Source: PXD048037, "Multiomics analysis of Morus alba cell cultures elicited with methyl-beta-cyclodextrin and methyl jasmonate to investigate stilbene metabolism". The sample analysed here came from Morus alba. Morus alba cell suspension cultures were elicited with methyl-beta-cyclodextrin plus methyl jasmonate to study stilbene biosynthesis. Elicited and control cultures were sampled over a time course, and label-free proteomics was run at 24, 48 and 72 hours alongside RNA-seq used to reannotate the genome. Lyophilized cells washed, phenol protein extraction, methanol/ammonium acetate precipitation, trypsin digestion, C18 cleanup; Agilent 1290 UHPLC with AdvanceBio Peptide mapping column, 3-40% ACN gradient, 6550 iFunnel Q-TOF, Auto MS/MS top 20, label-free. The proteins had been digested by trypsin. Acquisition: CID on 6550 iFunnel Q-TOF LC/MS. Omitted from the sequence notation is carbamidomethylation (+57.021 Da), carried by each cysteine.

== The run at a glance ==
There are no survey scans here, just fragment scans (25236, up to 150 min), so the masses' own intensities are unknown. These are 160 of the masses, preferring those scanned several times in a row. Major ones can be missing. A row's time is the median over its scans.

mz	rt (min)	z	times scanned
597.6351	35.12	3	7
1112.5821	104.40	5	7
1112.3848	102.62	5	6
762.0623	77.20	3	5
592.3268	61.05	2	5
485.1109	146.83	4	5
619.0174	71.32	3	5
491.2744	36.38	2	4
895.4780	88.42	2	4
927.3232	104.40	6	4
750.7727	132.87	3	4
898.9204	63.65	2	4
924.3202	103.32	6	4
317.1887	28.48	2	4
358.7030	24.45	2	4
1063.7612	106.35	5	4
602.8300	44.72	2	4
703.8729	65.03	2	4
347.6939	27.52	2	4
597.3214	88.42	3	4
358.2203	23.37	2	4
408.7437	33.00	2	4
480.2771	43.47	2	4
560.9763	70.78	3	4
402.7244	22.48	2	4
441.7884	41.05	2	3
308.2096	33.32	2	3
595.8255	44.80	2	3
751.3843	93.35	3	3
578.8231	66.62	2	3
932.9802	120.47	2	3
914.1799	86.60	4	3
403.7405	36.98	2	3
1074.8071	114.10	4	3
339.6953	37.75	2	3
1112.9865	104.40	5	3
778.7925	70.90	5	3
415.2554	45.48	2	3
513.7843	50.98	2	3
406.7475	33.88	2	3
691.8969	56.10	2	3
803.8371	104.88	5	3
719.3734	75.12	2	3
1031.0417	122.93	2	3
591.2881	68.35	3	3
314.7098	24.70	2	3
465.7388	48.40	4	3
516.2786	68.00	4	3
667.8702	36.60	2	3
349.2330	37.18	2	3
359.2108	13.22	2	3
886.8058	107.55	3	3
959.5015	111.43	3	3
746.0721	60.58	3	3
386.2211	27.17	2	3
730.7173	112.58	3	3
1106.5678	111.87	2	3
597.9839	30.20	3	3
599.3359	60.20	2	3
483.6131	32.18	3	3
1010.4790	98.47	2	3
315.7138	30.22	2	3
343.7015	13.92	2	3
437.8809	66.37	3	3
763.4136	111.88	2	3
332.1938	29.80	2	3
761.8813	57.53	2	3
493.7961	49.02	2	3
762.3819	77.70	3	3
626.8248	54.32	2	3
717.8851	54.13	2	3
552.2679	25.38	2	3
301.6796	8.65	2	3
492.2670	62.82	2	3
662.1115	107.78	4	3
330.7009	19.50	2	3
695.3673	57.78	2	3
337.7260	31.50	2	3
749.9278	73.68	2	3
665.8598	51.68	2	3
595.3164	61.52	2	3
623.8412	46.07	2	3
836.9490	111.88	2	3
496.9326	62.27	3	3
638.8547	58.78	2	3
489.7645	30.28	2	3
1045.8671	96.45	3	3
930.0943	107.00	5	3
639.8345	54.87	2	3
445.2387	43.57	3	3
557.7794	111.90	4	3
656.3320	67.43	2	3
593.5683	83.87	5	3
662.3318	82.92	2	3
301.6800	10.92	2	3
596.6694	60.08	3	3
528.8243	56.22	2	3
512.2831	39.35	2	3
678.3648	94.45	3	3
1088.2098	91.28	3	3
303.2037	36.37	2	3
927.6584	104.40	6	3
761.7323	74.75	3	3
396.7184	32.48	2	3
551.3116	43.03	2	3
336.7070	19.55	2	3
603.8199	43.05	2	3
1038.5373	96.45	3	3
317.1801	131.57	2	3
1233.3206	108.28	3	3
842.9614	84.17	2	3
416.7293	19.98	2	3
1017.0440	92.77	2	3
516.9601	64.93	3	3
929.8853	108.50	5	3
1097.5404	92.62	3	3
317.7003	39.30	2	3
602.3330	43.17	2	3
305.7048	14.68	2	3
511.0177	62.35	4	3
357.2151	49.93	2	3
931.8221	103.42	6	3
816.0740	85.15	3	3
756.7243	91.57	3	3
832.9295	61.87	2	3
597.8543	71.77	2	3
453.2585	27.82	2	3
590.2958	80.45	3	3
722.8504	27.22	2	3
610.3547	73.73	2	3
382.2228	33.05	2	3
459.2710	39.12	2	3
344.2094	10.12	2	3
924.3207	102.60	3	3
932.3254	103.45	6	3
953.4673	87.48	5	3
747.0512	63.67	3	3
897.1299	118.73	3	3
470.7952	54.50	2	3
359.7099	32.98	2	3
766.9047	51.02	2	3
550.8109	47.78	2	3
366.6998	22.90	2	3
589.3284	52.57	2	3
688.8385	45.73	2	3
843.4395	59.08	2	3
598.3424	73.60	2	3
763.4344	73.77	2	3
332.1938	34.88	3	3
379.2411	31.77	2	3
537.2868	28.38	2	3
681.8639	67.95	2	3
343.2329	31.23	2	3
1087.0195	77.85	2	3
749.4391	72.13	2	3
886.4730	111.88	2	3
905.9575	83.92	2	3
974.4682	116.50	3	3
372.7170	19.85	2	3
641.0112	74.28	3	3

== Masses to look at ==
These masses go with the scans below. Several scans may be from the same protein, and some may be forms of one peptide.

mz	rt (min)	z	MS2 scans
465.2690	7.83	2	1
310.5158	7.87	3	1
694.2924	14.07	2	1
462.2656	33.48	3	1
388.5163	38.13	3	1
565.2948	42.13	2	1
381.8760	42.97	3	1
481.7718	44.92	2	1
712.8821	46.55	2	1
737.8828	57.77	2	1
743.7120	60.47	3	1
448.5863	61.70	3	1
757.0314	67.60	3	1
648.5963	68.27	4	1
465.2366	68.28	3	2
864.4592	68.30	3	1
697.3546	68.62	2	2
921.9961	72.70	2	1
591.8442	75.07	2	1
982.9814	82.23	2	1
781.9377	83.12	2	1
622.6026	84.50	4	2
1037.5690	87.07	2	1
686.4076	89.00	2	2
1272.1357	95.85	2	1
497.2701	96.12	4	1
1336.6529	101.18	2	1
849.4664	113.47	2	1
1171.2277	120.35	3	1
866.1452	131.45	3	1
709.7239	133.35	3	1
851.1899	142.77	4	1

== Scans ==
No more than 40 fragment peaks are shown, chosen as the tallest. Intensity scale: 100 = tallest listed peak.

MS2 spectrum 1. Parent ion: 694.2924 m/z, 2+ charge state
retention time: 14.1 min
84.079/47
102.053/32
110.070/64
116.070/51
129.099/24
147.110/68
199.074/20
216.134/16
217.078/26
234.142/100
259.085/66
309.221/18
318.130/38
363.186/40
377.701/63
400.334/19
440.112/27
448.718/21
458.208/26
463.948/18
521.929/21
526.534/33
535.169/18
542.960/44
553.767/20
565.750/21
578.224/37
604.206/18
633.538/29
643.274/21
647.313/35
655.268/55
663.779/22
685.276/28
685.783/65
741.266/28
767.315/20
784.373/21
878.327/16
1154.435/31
What each peak is: [(234.142, "y2"), (363.186, "y3"), (647.313, "y5"), (784.373, "y6"), (604.206, "b5"), (741.266, "b6"), (878.327, "b7"), (1154.435, "b9"), (216.134, "y2-H2O"), (116.070, "a1"), (318.130, "a3"), (110.070, "H immonium")]
Call: [+42.0106]-TDSEEHHFESK (0.99)

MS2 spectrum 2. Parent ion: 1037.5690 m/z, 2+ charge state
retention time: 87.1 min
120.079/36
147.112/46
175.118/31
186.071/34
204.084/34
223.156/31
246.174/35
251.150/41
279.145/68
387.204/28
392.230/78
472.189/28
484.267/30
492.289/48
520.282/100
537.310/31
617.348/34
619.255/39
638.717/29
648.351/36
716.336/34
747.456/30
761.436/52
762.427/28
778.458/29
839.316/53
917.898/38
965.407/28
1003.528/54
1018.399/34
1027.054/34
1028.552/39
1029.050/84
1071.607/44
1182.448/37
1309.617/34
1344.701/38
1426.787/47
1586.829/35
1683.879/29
What each peak is: [(147.112, "y1"), (617.348, "y5"), (1071.607, "y9"), (1426.787, "y12"), (279.145, "b2"), (392.230, "b3"), (520.282, "b4"), (648.351, "b5"), (761.436, "b6"), (1003.528, "b8"), (1344.701, "b11"), (1586.829, "b13"), (251.150, "a2"), (492.289, "a4"), (1028.552, "precursor-H2O++"), (1029.050, "precursor-NH3++")]
Call: [+27.9949]-HILQQLQNNNIIELDLK (0.85)

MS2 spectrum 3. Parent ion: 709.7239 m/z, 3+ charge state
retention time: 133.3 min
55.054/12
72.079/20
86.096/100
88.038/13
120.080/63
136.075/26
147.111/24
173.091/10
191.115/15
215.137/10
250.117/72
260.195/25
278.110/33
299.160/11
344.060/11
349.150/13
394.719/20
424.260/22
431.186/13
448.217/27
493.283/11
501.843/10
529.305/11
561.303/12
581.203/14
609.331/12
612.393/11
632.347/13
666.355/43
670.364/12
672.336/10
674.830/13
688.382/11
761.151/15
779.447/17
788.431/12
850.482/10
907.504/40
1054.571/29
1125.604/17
What each peak is: [(147.111, "y1"), (260.195, "y2"), (609.331, "y4"), (666.355, "y5"), (779.447, "y6"), (850.482, "y7"), (907.504, "y8"), (1054.571, "y9"), (1125.604, "y10"), (670.364, "y12++"), (278.110, "b2"), (349.150, "b3"), (448.217, "b4"), (561.303, "b5"), (632.347, "b6"), (788.431, "b8"), (431.186, "b4-NH3"), (672.336, "b7-NH3"), (250.117, "a2"), (173.091, "internal-TA"), (215.137, "internal-IT"), (72.079, "V immonium"), (86.096, "L/I immonium"), (120.080, "F immonium"), (136.075, "Y immonium")]
Call: NYAVIAGVITAFGALGWYLK (0.99)

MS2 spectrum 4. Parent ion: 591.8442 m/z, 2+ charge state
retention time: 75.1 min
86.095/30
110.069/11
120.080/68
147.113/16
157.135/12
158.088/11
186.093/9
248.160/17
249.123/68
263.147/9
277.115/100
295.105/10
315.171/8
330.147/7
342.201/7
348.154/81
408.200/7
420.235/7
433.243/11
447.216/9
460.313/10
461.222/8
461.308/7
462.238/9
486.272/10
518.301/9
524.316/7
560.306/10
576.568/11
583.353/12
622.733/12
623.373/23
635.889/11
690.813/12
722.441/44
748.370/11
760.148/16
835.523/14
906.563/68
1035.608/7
What each peak is: [(147.113, "y1"), (248.160, "y2"), (460.313, "y4"), (623.373, "y5"), (835.523, "y7"), (906.563, "y8"), (1035.608, "y9"), (518.301, "y9++"), (277.115, "b2"), (348.154, "b3"), (447.216, "b4"), (560.306, "b5"), (330.147, "b3-H2O"), (249.123, "a2"), (86.095, "L/I immonium"), (120.080, "F immonium")]
Call: FEAVIYVLTK (0.75)

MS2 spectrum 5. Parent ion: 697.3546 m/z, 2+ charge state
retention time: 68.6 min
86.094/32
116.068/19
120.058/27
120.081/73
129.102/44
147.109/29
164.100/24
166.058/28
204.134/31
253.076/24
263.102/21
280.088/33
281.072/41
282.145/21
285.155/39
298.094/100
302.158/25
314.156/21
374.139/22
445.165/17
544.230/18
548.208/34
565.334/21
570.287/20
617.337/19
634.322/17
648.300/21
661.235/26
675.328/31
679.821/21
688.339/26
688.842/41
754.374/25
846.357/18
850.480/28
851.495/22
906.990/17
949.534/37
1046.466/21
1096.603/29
What each peak is: [(204.134, "y2"), (565.334, "y5"), (949.534, "y9"), (1096.603, "y10"), (617.337, "y11++"), (298.094, "b2"), (445.165, "b3"), (544.230, "b4"), (129.102, "y1-H2O"), (280.088, "b2-H2O"), (688.339, "precursor-H2O++"), (688.842, "precursor-NH3++"), (86.094, "L/I immonium"), (120.081, "F immonium")]
Call: CHFVGIDIFTGK (0.99)

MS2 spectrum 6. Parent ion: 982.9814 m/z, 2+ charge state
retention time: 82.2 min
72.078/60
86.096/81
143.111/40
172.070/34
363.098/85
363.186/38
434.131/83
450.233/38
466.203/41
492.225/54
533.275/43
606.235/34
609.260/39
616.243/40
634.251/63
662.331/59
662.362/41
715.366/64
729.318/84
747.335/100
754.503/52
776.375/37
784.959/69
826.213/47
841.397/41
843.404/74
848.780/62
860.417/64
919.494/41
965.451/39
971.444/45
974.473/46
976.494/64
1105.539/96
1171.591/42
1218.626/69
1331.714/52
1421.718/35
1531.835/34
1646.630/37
What each peak is: [(363.186, "y3"), (492.225, "y4"), (662.331, "y6"), (776.375, "y7"), (976.494, "y9"), (1105.539, "y10"), (1218.626, "y11"), (1331.714, "y12"), (1531.835, "y14"), (363.098, "b3"), (434.131, "b4"), (634.251, "b6"), (747.335, "b7"), (860.417, "b8"), (616.243, "b6-H2O"), (729.318, "b7-H2O"), (971.444, "b9-H2O"), (974.473, "precursor-NH3++"), (86.096, "L/I immonium")]
Call: SCDASLLLESLNGIESEK (0.99)

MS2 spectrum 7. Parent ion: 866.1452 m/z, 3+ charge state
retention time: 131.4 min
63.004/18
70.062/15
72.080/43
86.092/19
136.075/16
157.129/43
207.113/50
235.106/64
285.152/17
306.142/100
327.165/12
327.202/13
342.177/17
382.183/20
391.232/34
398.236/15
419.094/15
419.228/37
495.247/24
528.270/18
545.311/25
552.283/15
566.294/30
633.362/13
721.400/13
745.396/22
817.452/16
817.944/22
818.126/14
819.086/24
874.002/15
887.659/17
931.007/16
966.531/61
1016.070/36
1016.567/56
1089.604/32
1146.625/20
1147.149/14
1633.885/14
What each peak is: [(1633.885, "y14"), (817.452, "y14++"), (874.002, "y15++"), (931.007, "y16++"), (966.531, "y17++"), (1016.070, "y18++"), (1089.604, "y19++"), (235.106, "b2"), (306.142, "b3"), (419.228, "b4"), (566.294, "b5"), (633.362, "y5-NH3"), (207.113, "a2"), (391.232, "a4"), (72.080, "V immonium"), (136.075, "Y immonium"), (1016.567, "y18++ M+1")]
Call: AYAIFVANLPMIATVEELDKLFK (0.90)

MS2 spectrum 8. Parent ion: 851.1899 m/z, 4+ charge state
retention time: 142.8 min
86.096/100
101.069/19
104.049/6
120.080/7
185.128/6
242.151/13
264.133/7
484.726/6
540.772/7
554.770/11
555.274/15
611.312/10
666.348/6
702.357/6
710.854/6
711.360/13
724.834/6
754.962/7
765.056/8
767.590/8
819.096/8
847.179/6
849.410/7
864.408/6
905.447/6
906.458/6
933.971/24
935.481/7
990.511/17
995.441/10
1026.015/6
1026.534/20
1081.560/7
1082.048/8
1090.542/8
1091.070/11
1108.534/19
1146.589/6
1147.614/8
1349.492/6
What each peak is: [(905.447, "y15++"), (933.971, "y16++"), (990.511, "y17++"), (1026.015, "y18++"), (1146.589, "y20++"), (864.408, "b8"), (995.441, "b9"), (1108.534, "b10"), (554.770, "b10++"), (611.312, "b11++"), (710.854, "b13++"), (1081.560, "y19-NH3++"), (1090.542, "b10-H2O"), (666.348, "b12-H2O++"), (702.357, "b13-NH3++"), (185.128, "internal-AI"), (242.151, "internal-IQ"), (86.096, "L/I immonium"), (101.069, "Q immonium"), (120.080, "F immonium"), (555.274, "b10++ M+1"), (711.360, "b13++ M+1")]
Call: FSADKVDTMIIQAIGLLDDLDKELNTYAMR picked at isotope +2 (0.90)

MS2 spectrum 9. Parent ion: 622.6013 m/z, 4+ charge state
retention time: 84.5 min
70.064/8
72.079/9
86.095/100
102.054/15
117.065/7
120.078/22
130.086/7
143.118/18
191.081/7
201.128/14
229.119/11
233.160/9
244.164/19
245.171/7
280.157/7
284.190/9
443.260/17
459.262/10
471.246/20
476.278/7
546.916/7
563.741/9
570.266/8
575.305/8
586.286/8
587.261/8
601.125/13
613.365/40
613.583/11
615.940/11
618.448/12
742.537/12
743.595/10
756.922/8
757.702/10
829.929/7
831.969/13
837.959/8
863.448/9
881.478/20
What each peak is: [(244.164, "y2"), (443.260, "y4"), (613.365, "y6"), (229.119, "b2"), (471.246, "b4"), (837.959, "b14++"), (881.478, "b15++"), (130.086, "y1-NH3"), (102.054, "a1"), (70.064, "P immonium"), (72.079, "V immonium"), (86.095, "L/I immonium"), (120.078, "F immonium")]
Call: EVIELPIKHPELFESLGIAQPK (0.90)

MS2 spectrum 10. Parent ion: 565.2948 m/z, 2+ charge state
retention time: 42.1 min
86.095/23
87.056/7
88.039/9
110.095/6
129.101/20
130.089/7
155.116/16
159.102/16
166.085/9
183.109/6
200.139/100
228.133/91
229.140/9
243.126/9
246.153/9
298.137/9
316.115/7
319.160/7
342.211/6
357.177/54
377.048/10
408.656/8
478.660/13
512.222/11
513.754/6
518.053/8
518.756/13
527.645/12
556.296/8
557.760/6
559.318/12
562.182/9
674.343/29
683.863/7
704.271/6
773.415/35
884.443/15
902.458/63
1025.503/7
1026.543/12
What each peak is: [(246.153, "y2"), (559.318, "y5"), (674.343, "y6"), (773.415, "y7"), (902.458, "y8"), (228.133, "b2"), (357.177, "b3"), (884.443, "b8"), (342.211, "y3-NH3"), (87.056, "a1"), (200.139, "a2"), (556.296, "precursor-H2O++"), (316.115, "internal-DEA"), (86.095, "L/I immonium"), (88.039, "D immonium")]
Call: NIEVDEALAR (0.98)

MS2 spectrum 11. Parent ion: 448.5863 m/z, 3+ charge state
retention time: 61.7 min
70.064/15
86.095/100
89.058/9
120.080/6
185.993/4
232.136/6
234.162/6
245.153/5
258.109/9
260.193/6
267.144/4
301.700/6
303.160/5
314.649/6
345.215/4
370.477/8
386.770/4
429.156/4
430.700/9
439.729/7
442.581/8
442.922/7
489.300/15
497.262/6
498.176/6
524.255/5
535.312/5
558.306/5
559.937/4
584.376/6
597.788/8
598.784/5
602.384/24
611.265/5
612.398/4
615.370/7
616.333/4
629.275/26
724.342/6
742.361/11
What each peak is: [(260.193, "y2"), (489.300, "y4"), (245.153, "y4++"), (602.384, "y5"), (301.700, "y5++"), (629.275, "b6"), (742.361, "b7"), (584.376, "y5-H2O"), (558.306, "y10-H2O++"), (611.265, "b6-H2O"), (724.342, "b7-H2O"), (442.581, "precursor-H2O+++"), (70.064, "P immonium"), (86.095, "L/I immonium")]
Call: LPTDDSLLTQIK (0.90)

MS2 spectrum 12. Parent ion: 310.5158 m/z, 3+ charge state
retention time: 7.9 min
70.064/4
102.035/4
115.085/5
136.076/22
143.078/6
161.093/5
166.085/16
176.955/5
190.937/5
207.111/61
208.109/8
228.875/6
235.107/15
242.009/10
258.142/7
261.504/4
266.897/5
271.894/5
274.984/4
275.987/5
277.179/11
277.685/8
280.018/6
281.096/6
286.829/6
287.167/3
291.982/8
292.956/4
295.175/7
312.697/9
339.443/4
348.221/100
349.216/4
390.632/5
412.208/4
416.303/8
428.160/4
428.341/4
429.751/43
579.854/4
What each peak is: [(416.303, "y3"), (277.179, "y4++"), (312.697, "y5++"), (348.221, "y6++"), (429.751, "y7++"), (235.107, "b2"), (207.111, "a2"), (136.076, "Y immonium")]
Call: AYAAHLKR (0.98)

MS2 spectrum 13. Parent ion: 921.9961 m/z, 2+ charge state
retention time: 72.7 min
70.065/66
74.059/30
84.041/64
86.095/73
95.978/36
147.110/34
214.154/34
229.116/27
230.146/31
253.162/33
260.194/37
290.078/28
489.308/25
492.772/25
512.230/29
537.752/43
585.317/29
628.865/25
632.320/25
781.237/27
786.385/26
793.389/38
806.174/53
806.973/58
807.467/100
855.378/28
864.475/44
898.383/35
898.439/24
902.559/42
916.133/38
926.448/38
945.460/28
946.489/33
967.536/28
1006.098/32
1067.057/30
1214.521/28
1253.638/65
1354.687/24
What each peak is: [(147.110, "y1"), (260.194, "y2"), (489.308, "y4"), (806.973, "y14++"), (864.475, "y15++"), (926.448, "b8"), (1354.687, "b12"), (512.230, "b9-H2O++"), (70.065, "P immonium"), (74.059, "T immonium"), (86.095, "L/I immonium"), (807.467, "y14++ M+1")]
Call: DDLRLPTDDSLLTQIK (0.90)

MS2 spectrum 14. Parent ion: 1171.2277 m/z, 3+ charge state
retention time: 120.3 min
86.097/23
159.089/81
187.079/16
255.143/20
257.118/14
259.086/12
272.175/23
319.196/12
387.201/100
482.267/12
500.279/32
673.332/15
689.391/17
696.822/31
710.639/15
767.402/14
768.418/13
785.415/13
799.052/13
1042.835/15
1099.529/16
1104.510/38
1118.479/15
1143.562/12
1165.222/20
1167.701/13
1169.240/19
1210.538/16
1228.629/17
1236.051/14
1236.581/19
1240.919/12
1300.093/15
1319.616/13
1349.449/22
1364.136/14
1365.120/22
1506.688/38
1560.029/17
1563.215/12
What each peak is: [(319.196, "y3"), (689.391, "y7"), (696.822, "y13++"), (1236.051, "y21++"), (1300.093, "y22++"), (1364.136, "y23++"), (1506.688, "y26++"), (1563.215, "y27++"), (1104.510, "y28+++"), (387.201, "b3"), (500.279, "b4"), (785.415, "b7"), (482.267, "b4-H2O"), (767.402, "b7-H2O"), (1165.222, "precursor-H2O+++"), (86.097, "L/I immonium"), (159.089, "W immonium")]
Call: SLWIGDLQQWMEENYLISCFAHTGEALTAK (0.90)

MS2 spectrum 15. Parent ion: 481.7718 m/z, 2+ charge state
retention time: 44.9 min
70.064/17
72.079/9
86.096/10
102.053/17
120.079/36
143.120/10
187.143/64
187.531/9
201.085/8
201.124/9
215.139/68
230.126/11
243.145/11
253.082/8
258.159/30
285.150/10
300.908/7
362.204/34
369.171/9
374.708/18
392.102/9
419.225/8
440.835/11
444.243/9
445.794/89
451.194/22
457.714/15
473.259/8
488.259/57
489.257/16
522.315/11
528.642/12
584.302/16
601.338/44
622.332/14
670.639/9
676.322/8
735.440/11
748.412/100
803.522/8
What each peak is: [(488.259, "y6"), (601.338, "y7"), (748.412, "y8"), (374.708, "y8++"), (215.139, "b2"), (362.204, "b3"), (187.143, "a2"), (473.259, "precursor-NH3++"), (86.096, "L/I immonium"), (120.079, "F immonium")]
Call: TLFLGGAGAR (0.90)

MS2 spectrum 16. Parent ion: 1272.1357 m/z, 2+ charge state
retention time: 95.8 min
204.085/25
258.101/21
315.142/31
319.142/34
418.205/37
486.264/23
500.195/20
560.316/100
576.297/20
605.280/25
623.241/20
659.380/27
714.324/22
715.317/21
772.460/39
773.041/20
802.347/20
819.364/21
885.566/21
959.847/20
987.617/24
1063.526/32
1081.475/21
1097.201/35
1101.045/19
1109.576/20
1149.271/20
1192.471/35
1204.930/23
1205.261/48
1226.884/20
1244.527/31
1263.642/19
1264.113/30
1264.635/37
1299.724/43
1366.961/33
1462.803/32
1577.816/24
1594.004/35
What each peak is: [(560.316, "y5"), (659.380, "y6"), (772.460, "y7"), (885.566, "y8"), (1299.724, "y12"), (1462.803, "y13"), (1577.816, "y14"), (1063.526, "y18++"), (319.142, "b3"), (418.205, "b4"), (819.364, "b7"), (1081.475, "b9"), (1244.527, "b10"), (486.264, "y4-NH3"), (714.324, "b6-H2O"), (715.317, "b6-NH3"), (802.347, "b7-NH3"), (1263.642, "precursor-NH3++")]
Call: GNFVWQSFDYPTDTILVGQSLR (0.90)

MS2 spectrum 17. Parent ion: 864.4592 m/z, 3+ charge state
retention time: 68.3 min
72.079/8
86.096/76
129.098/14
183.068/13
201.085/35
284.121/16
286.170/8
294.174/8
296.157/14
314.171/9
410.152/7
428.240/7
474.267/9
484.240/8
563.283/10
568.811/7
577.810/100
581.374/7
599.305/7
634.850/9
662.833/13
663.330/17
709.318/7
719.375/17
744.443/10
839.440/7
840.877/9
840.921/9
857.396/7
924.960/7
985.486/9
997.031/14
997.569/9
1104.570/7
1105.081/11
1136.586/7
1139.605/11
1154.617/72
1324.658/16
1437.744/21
What each peak is: [(474.267, "y4"), (294.174, "y5++"), (1154.617, "y11"), (577.810, "y11++"), (997.031, "y18++"), (1139.605, "y21++"), (201.085, "b2"), (314.171, "b3"), (599.305, "b6"), (857.396, "b8"), (985.486, "b9"), (1324.658, "b12"), (662.833, "b12++"), (1437.744, "b13"), (719.375, "b13++"), (924.960, "b17++"), (1136.586, "y11-H2O"), (568.811, "y11-H2O++"), (296.157, "b3-H2O"), (484.240, "b9-H2O++"), (72.079, "V immonium"), (86.096, "L/I immonium"), (663.330, "b12++ M+1")]
Call: EALADVEEKPEIIPGEQGVIEVAR (0.90)

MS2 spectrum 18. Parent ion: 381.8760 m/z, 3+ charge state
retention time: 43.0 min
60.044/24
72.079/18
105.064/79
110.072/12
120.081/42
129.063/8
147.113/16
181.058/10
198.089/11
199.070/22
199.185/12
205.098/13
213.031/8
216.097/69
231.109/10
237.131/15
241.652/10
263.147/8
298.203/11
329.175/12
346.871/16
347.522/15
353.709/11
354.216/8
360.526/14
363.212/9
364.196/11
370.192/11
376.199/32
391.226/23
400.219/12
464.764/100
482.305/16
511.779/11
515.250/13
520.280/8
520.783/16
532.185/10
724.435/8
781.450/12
What each peak is: [(147.113, "y1"), (482.305, "y4"), (241.652, "y4++"), (298.203, "y5++"), (724.435, "y6"), (781.450, "y7"), (391.226, "y7++"), (464.764, "y8++"), (216.097, "b2"), (353.709, "y6-H2O++"), (520.280, "y9-NH3++"), (198.089, "b2-H2O"), (199.070, "b2-NH3"), (60.044, "a1"), (376.199, "precursor-NH3+++"), (237.131, "internal-VH"), (72.079, "V immonium"), (110.072, "H immonium"), (120.081, "F immonium")]
Call: SQFGELVHVK (0.99)

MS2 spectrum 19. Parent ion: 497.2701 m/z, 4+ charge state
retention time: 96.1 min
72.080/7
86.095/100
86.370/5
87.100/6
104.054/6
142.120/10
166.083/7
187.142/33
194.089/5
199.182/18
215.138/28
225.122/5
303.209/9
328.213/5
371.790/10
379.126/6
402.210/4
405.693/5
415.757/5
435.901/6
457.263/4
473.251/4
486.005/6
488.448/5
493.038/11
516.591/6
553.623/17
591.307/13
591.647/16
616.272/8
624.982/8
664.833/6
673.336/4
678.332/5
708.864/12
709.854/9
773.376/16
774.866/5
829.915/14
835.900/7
What each peak is: [(303.209, "y2"), (405.693, "y6++"), (673.336, "y11++"), (708.864, "y12++"), (773.376, "y13++"), (829.915, "y14++"), (553.623, "y14+++"), (591.307, "y15+++"), (624.982, "y16+++"), (215.138, "b2"), (678.332, "y5-H2O"), (664.833, "y11-NH3++"), (187.142, "a2"), (457.263, "internal-TLLE"), (86.095, "L/I immonium"), (104.054, "M immonium"), (591.647, "y15+++ M+1")]
Call: ITLLEAGDHILNMFDKR (0.99)

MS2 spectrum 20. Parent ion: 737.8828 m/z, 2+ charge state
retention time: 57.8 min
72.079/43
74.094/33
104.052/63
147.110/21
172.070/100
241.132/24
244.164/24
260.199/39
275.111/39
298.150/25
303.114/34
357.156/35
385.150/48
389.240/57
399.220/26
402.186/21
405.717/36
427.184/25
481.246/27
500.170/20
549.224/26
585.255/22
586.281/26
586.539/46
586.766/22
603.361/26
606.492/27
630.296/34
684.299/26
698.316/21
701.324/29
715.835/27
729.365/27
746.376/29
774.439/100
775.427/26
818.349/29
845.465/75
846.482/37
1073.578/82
What each peak is: [(147.110, "y1"), (260.199, "y2"), (389.240, "y3"), (774.439, "y7"), (845.465, "y8"), (1073.578, "y10"), (172.070, "b2"), (303.114, "b3"), (402.186, "b4"), (630.296, "b6"), (701.324, "b7"), (385.150, "b4-NH3"), (684.299, "b7-NH3"), (729.365, "precursor-NH3++"), (72.079, "V immonium"), (104.052, "M immonium")]
Call: GNMVDIAGTQVEIK (0.99)

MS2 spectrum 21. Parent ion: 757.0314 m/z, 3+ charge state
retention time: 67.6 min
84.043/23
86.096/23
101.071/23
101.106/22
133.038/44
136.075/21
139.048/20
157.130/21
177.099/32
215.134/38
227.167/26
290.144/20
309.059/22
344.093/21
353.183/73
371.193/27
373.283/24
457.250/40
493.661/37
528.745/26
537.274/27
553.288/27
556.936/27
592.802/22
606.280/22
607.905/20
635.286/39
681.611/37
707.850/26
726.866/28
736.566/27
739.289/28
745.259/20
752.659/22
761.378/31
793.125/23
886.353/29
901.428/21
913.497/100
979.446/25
What each peak is: [(373.283, "y3"), (913.497, "y8"), (457.250, "y8++"), (537.274, "y9++"), (371.193, "b3"), (761.378, "b6"), (528.745, "y9-NH3++"), (353.183, "b3-H2O"), (84.043, "E-H2O immonium"), (86.096, "L/I immonium"), (101.071, "Q immonium"), (101.106, "K immonium"), (136.075, "Y immonium")]
Call: ELQLNYYANSCPNAEEIIK (0.80)

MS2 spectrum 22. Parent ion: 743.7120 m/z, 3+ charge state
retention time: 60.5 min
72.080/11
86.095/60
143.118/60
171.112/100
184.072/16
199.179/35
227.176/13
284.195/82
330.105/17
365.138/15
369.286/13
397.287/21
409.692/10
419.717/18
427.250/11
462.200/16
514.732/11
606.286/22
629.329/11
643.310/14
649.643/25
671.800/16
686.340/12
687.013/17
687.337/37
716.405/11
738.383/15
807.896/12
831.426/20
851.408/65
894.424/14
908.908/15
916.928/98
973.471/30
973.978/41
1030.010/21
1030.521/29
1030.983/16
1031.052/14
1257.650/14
What each peak is: [(716.405, "y6"), (831.426, "y7"), (1257.650, "y11"), (629.329, "y11++"), (686.340, "y12++"), (807.896, "y14++"), (851.408, "y15++"), (916.928, "y16++"), (973.471, "y17++"), (1030.010, "y18++"), (687.013, "y18+++"), (171.112, "b2"), (284.195, "b3"), (397.287, "b4"), (143.118, "a2"), (369.286, "a4"), (199.179, "internal-LL-CO"), (227.176, "internal-LL"), (72.080, "V immonium"), (86.095, "L/I immonium"), (973.978, "y17++ M+1")]
Call: AVLLMSENNPLTDDQGEVRK (0.90)

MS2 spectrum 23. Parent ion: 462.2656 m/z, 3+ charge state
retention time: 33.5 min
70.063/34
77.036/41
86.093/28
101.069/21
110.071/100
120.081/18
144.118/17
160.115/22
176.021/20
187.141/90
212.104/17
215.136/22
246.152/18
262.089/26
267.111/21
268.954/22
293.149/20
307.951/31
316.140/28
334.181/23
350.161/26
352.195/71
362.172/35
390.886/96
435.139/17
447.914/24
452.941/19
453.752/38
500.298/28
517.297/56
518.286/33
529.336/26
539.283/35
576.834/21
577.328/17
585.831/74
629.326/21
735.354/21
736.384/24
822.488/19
What each peak is: [(246.152, "y2"), (529.336, "y5"), (822.488, "y8"), (517.297, "y10++"), (585.831, "y11++"), (390.886, "y11+++"), (215.136, "b2"), (352.195, "b3"), (334.181, "b3-H2O"), (187.141, "a2"), (70.063, "P immonium"), (86.093, "L/I immonium"), (110.071, "H immonium")]
Call: TLHPNVHGGILAR (0.90)

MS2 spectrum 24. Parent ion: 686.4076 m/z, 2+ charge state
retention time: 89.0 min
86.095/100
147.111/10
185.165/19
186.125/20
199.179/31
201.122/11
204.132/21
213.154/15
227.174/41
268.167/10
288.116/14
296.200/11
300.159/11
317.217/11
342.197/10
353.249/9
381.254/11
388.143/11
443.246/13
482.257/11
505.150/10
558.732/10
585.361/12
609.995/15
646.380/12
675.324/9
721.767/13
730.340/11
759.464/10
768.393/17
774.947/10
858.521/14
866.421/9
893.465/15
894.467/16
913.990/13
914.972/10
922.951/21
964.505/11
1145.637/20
What each peak is: [(147.111, "y1"), (204.132, "y2"), (317.217, "y3"), (646.380, "y6"), (759.464, "y7"), (858.521, "y8"), (1145.637, "y11"), (227.174, "b2"), (443.246, "b4"), (296.200, "b3-H2O"), (199.179, "a2"), (201.122, "internal-LS"), (288.116, "internal-SEA"), (86.095, "L/I immonium")]
Call: LLSEAVLESIIGK (0.99)

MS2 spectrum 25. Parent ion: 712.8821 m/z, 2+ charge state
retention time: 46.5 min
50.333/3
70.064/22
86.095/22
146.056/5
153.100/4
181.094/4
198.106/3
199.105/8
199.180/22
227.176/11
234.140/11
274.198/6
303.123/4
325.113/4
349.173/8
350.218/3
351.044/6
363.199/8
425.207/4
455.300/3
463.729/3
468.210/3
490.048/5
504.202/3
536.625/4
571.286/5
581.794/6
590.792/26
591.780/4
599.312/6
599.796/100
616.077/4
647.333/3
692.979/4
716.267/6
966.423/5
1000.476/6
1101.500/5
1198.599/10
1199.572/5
What each peak is: [(349.173, "y3"), (599.312, "y5"), (1000.476, "y9"), (1198.599, "y11"), (599.796, "y11++"), (227.176, "b2"), (463.729, "y8-NH3++"), (590.792, "y11-H2O++"), (647.333, "y12-H2O++"), (199.180, "a2"), (350.218, "internal-VLH"), (70.064, "P immonium"), (86.095, "L/I immonium")]
Call: LLPTGNMVLHDSK (0.90)

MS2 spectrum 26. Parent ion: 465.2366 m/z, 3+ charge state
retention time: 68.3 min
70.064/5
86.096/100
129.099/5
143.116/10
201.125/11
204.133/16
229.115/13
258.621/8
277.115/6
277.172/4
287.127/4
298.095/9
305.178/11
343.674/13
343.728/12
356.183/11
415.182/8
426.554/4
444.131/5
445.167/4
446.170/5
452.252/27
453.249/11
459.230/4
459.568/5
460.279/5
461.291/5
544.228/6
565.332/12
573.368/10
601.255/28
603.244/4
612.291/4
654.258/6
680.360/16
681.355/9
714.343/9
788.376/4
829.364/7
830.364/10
Same neutral mass as scan 5, at another charge and at about the same time. Shared peaks include scan 5's b2, b3, b4, y2 and y5.
What each peak is: [(204.133, "y2"), (305.178, "y3"), (452.252, "y4"), (565.332, "y5"), (680.360, "y6"), (298.095, "b2"), (445.167, "b3"), (544.228, "b4"), (601.255, "b5"), (714.343, "b6"), (829.364, "b7"), (415.182, "b7++"), (459.230, "precursor-H2O+++"), (459.568, "precursor-NH3+++"), (86.096, "L/I immonium")]
Call: CHFVGIDIFTGK (0.99)

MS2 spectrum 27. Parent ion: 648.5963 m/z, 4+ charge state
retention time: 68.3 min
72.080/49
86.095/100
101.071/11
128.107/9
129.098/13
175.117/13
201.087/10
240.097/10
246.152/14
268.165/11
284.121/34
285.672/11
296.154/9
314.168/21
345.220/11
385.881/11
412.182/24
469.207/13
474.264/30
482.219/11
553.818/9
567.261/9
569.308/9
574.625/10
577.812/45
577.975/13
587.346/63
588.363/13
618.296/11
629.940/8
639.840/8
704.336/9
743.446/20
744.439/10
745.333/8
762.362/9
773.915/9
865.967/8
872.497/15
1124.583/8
Same neutral mass as scan 17, in a different charge state and at about the same time. Recurring here: that scan's b2, b3, y4 and y11++.
What each peak is: [(175.117, "y1"), (246.152, "y2"), (345.220, "y3"), (474.264, "y4"), (587.346, "y5"), (743.446, "y7"), (577.812, "y11++"), (201.087, "b2"), (314.168, "b3"), (569.308, "y11-NH3++"), (296.154, "b3-H2O"), (482.219, "b5-H2O"), (268.165, "internal-IPG"), (284.121, "internal-PGE"), (412.182, "internal-PGEQ"), (72.080, "V immonium"), (86.095, "L/I immonium"), (101.071, "Q immonium")]
Call: EALADVEEKPEIIPGEQGVIEVAR (0.90)

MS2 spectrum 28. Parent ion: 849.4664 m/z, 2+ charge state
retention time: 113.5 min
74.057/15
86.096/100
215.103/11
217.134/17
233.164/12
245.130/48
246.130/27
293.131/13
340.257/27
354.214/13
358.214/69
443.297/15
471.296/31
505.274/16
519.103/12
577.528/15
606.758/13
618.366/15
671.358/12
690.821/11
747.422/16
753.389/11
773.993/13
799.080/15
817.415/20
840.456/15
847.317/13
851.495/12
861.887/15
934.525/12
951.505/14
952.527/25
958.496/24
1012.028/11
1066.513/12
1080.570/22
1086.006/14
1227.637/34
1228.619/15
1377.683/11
What each peak is: [(1080.570, "y10"), (1227.637, "y11"), (245.130, "b2"), (358.214, "b3"), (471.296, "b4"), (618.366, "b5"), (217.134, "a2"), (840.456, "precursor-H2O++"), (340.257, "internal-LLL"), (86.096, "L/I immonium")]
Call: MLLLFETPAGFALFK (0.65)

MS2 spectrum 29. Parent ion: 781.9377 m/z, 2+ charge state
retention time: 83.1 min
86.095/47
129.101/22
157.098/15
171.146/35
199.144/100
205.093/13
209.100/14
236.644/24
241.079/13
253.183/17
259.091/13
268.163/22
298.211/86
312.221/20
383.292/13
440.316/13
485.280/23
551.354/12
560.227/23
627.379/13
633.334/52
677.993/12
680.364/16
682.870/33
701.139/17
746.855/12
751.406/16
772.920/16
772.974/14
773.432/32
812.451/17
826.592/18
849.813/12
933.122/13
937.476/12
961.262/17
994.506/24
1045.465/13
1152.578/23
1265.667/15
What each peak is: [(680.364, "y6"), (751.406, "y7"), (937.476, "y8"), (994.506, "y9"), (1152.578, "y11"), (1265.667, "y12"), (633.334, "y12++"), (682.870, "y13++"), (199.144, "b2"), (298.211, "b3"), (812.451, "b8"), (551.354, "b6-H2O"), (171.146, "a2"), (772.920, "precursor-H2O++"), (773.432, "precursor-NH3++"), (86.095, "L/I immonium")]
Call: VVVLGTGWAGTSFLR (0.99)

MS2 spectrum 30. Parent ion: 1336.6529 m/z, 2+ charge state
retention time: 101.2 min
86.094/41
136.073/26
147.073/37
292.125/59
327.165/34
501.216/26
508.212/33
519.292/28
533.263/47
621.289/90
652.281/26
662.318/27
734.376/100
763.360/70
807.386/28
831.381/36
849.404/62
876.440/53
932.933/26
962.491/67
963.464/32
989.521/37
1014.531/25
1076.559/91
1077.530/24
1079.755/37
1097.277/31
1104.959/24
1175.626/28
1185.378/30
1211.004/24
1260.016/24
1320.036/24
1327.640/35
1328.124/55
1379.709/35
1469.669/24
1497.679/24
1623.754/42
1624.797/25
What each peak is: [(533.263, "y5"), (662.318, "y6"), (763.360, "y7"), (876.440, "y8"), (989.521, "y9"), (1076.559, "y10"), (1175.626, "y11"), (1379.709, "y13"), (1623.754, "y15"), (508.212, "b4"), (621.289, "b5"), (734.376, "b6"), (849.404, "b7"), (962.491, "b8"), (1497.679, "b13"), (831.381, "b7-H2O"), (1327.640, "precursor-H2O++"), (1328.124, "precursor-NH3++"), (86.094, "L/I immonium"), (136.073, "Y immonium")]
Call: TDYQLIDISEDGFVSLLTENGNTK (0.99)

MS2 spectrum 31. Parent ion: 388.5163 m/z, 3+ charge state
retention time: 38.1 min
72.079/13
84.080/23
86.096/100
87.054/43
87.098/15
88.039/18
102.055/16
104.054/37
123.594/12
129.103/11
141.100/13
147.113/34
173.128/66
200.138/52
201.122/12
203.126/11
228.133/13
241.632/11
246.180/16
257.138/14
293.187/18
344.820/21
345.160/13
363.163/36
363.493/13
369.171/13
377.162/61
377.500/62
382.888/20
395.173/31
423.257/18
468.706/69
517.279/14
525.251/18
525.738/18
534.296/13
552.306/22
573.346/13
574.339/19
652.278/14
What each peak is: [(147.113, "y1"), (246.180, "y2"), (123.594, "y2++"), (652.278, "y5"), (395.173, "y6++"), (468.706, "y7++"), (525.251, "y8++"), (228.133, "b2"), (129.103, "y1-H2O"), (87.054, "a1"), (200.138, "a2"), (72.079, "V immonium"), (84.080, "K-NH3 immonium"), (86.096, "L/I immonium"), (88.039, "D immonium"), (104.054, "M immonium")]
Call: NLFHDCMVK (0.99)

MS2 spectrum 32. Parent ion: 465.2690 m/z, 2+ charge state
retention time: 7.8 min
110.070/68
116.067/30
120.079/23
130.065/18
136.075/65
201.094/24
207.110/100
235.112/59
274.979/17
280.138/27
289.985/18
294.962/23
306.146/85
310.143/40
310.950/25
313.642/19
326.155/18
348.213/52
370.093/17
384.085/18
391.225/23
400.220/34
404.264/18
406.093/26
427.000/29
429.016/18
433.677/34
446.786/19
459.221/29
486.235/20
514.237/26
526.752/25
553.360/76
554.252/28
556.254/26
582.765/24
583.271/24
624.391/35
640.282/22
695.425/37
What each peak is: [(553.360, "y4"), (624.391, "y5"), (695.425, "y6"), (348.213, "y6++"), (235.112, "b2"), (306.146, "b3"), (514.237, "b5"), (207.110, "a2"), (280.138, "internal-AAH"), (110.070, "H immonium"), (136.075, "Y immonium")]
Call: AYAAHLKR (0.95)

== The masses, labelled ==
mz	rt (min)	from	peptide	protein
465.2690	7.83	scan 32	AYAAHLKR	40S ribosomal protein S19-1 (W9QIN8)
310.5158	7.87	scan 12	AYAAHLKR	40S ribosomal protein S19-1 (W9QIN8)
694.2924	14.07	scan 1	[+42.0106]-TDSEEHHFESK	Eukaryotic translation initiation factor 5A (W9S2P4)
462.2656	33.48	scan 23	TLHPNVHGGILAR	Bifunctional purine biosynthesis protein PurH (W9RJE8)
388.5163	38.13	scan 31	NLFHDCMVK	Peroxidase (W9SLL6)
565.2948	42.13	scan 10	NIEVDEALAR	Bifunctional purine biosynthesis protein PurH (W9RJE8)
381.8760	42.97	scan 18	SQFGELVHVK	Polyadenylate-binding protein RBP45 (W9QQ20)
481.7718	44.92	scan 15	TLFLGGAGAR	CHI
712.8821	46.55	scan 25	LLPTGNMVLHDSK	Epidermis-specific secreted glycoprotein EP1 (W9SNF9)
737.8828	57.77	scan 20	GNMVDIAGTQVEIK	Heterogeneous nuclear ribonucleoprotein 27C (W9S209)
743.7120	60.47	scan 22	AVLLMSENNPLTDDQGEVRK	Peroxidase (W9SLL6)
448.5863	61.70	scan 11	LPTDDSLLTQIK	Eukaryotic translation initiation factor 5A (W9S2P4)
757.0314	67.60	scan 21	ELQLNYYANSCPNAEEIIK (uncertain)	Peroxidase (W9SLL6), if the peptide is right
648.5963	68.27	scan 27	EALADVEEKPEIIPGEQGVIEVAR	DXR
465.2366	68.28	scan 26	CHFVGIDIFTGK	Eukaryotic translation initiation factor 5A (W9S2P4)
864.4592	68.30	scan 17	EALADVEEKPEIIPGEQGVIEVAR	DXR
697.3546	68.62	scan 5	CHFVGIDIFTGK	Eukaryotic translation initiation factor 5A (W9S2P4)
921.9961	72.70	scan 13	DDLRLPTDDSLLTQIK	Eukaryotic translation initiation factor 5A (W9S2P4)
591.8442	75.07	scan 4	FEAVIYVLTK (uncertain)	-
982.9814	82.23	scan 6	SCDASLLLESLNGIESEK	Peroxidase (W9SLL6)
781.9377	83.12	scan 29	VVVLGTGWAGTSFLR	NADH:ubiquinone reductase (non-electrogenic) (W9QEJ3)
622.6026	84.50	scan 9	EVIELPIKHPELFESLGIAQPK	26S protease regulatory subunit 8-A-like protein (W9RJE4)
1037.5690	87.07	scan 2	[+27.9949]-HILQQLQNNNIIELDLK	40S ribosomal protein S19-1 (W9QIN8)
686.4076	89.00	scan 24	LLSEAVLESIIGK	CHI
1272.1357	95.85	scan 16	GNFVWQSFDYPTDTILVGQSLR	Epidermis-specific secreted glycoprotein EP1 (W9SNF9)
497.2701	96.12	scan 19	ITLLEAGDHILNMFDKR	NADH:ubiquinone reductase (non-electrogenic) (W9QEJ3)
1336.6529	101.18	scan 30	TDYQLIDISEDGFVSLLTENGNTK	Eukaryotic translation initiation factor 5A (W9S2P4)
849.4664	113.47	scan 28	MLLLFETPAGFALFK (uncertain)	Nucleolar protein 58 (W9R469), if the peptide is right
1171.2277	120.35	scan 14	SLWIGDLQQWMEENYLISCFAHTGEALTAK	Polyadenylate-binding protein RBP45 (W9QQ20)
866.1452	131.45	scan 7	AYAIFVANLPMIATVEELDKLFK	Ras GTPase-activating protein-binding protein 1 (W9QNW9)
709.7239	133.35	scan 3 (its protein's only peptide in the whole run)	NYAVIAGVITAFGALGWYLK	Uncharacterized protein (W9QJ52) (rests on one peptide)
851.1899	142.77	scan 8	FSADKVDTMIIQAIGLLDDLDKELNTYAMR picked at isotope +2	Nucleolar protein 58 (W9R469)

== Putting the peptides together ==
- Scans 1, 5, 11, 13, 26 and 30: 5 peptides of Eukaryotic translation initiation factor 5A (L484_015229, W9S2P4, Morus notabilis). These scans cover residues 2-12, 59-70 and 90-129 of its 160 residues.
- Scans 2, 12 and 32: 2 peptides of 40S ribosomal protein S19-1 (L484_021008, W9QIN8, Morus notabilis). These scans cover residues 18-25 and 103-119 of its 143 residues.
- Scans 6, 22 and 31: 3 peptides of Peroxidase (L484_024421, W9SLL6, Morus notabilis). These scans cover residues 68-94 and 302-321 of its 327 residues. Scan 21 may belong here too.
- Scans 10 and 23: 2 peptides of Bifunctional purine biosynthesis protein PurH (L484_015524, W9RJE8, Morus notabilis). These scans cover residues 126-138 and 374-383 of its 587 residues.
- Scans 14 and 18: 2 peptides of Polyadenylate-binding protein RBP45 (L484_017833, W9QQ20, Morus notabilis). These scans cover residues 74-103 and 295-304 of its 543 residues.
- Scans 15 and 24: 2 peptides of Chalcone-flavonone isomerase family protein (CHI, I4CHN2, Morus alba). These scans cover residues 28-37 and 183-195 of its 219 residues.
- Scans 16 and 25: 2 peptides of Epidermis-specific secreted glycoprotein EP1 (L484_018656, W9SNF9, Morus notabilis). These scans cover residues 144-178 of its 429 residues.
- Scans 19 and 29: 2 peptides of NADH:ubiquinone reductase (non-electrogenic) (L484_002774, W9QEJ3, Morus notabilis). These scans cover residues 142-156 and 344-360 of its 664 residues.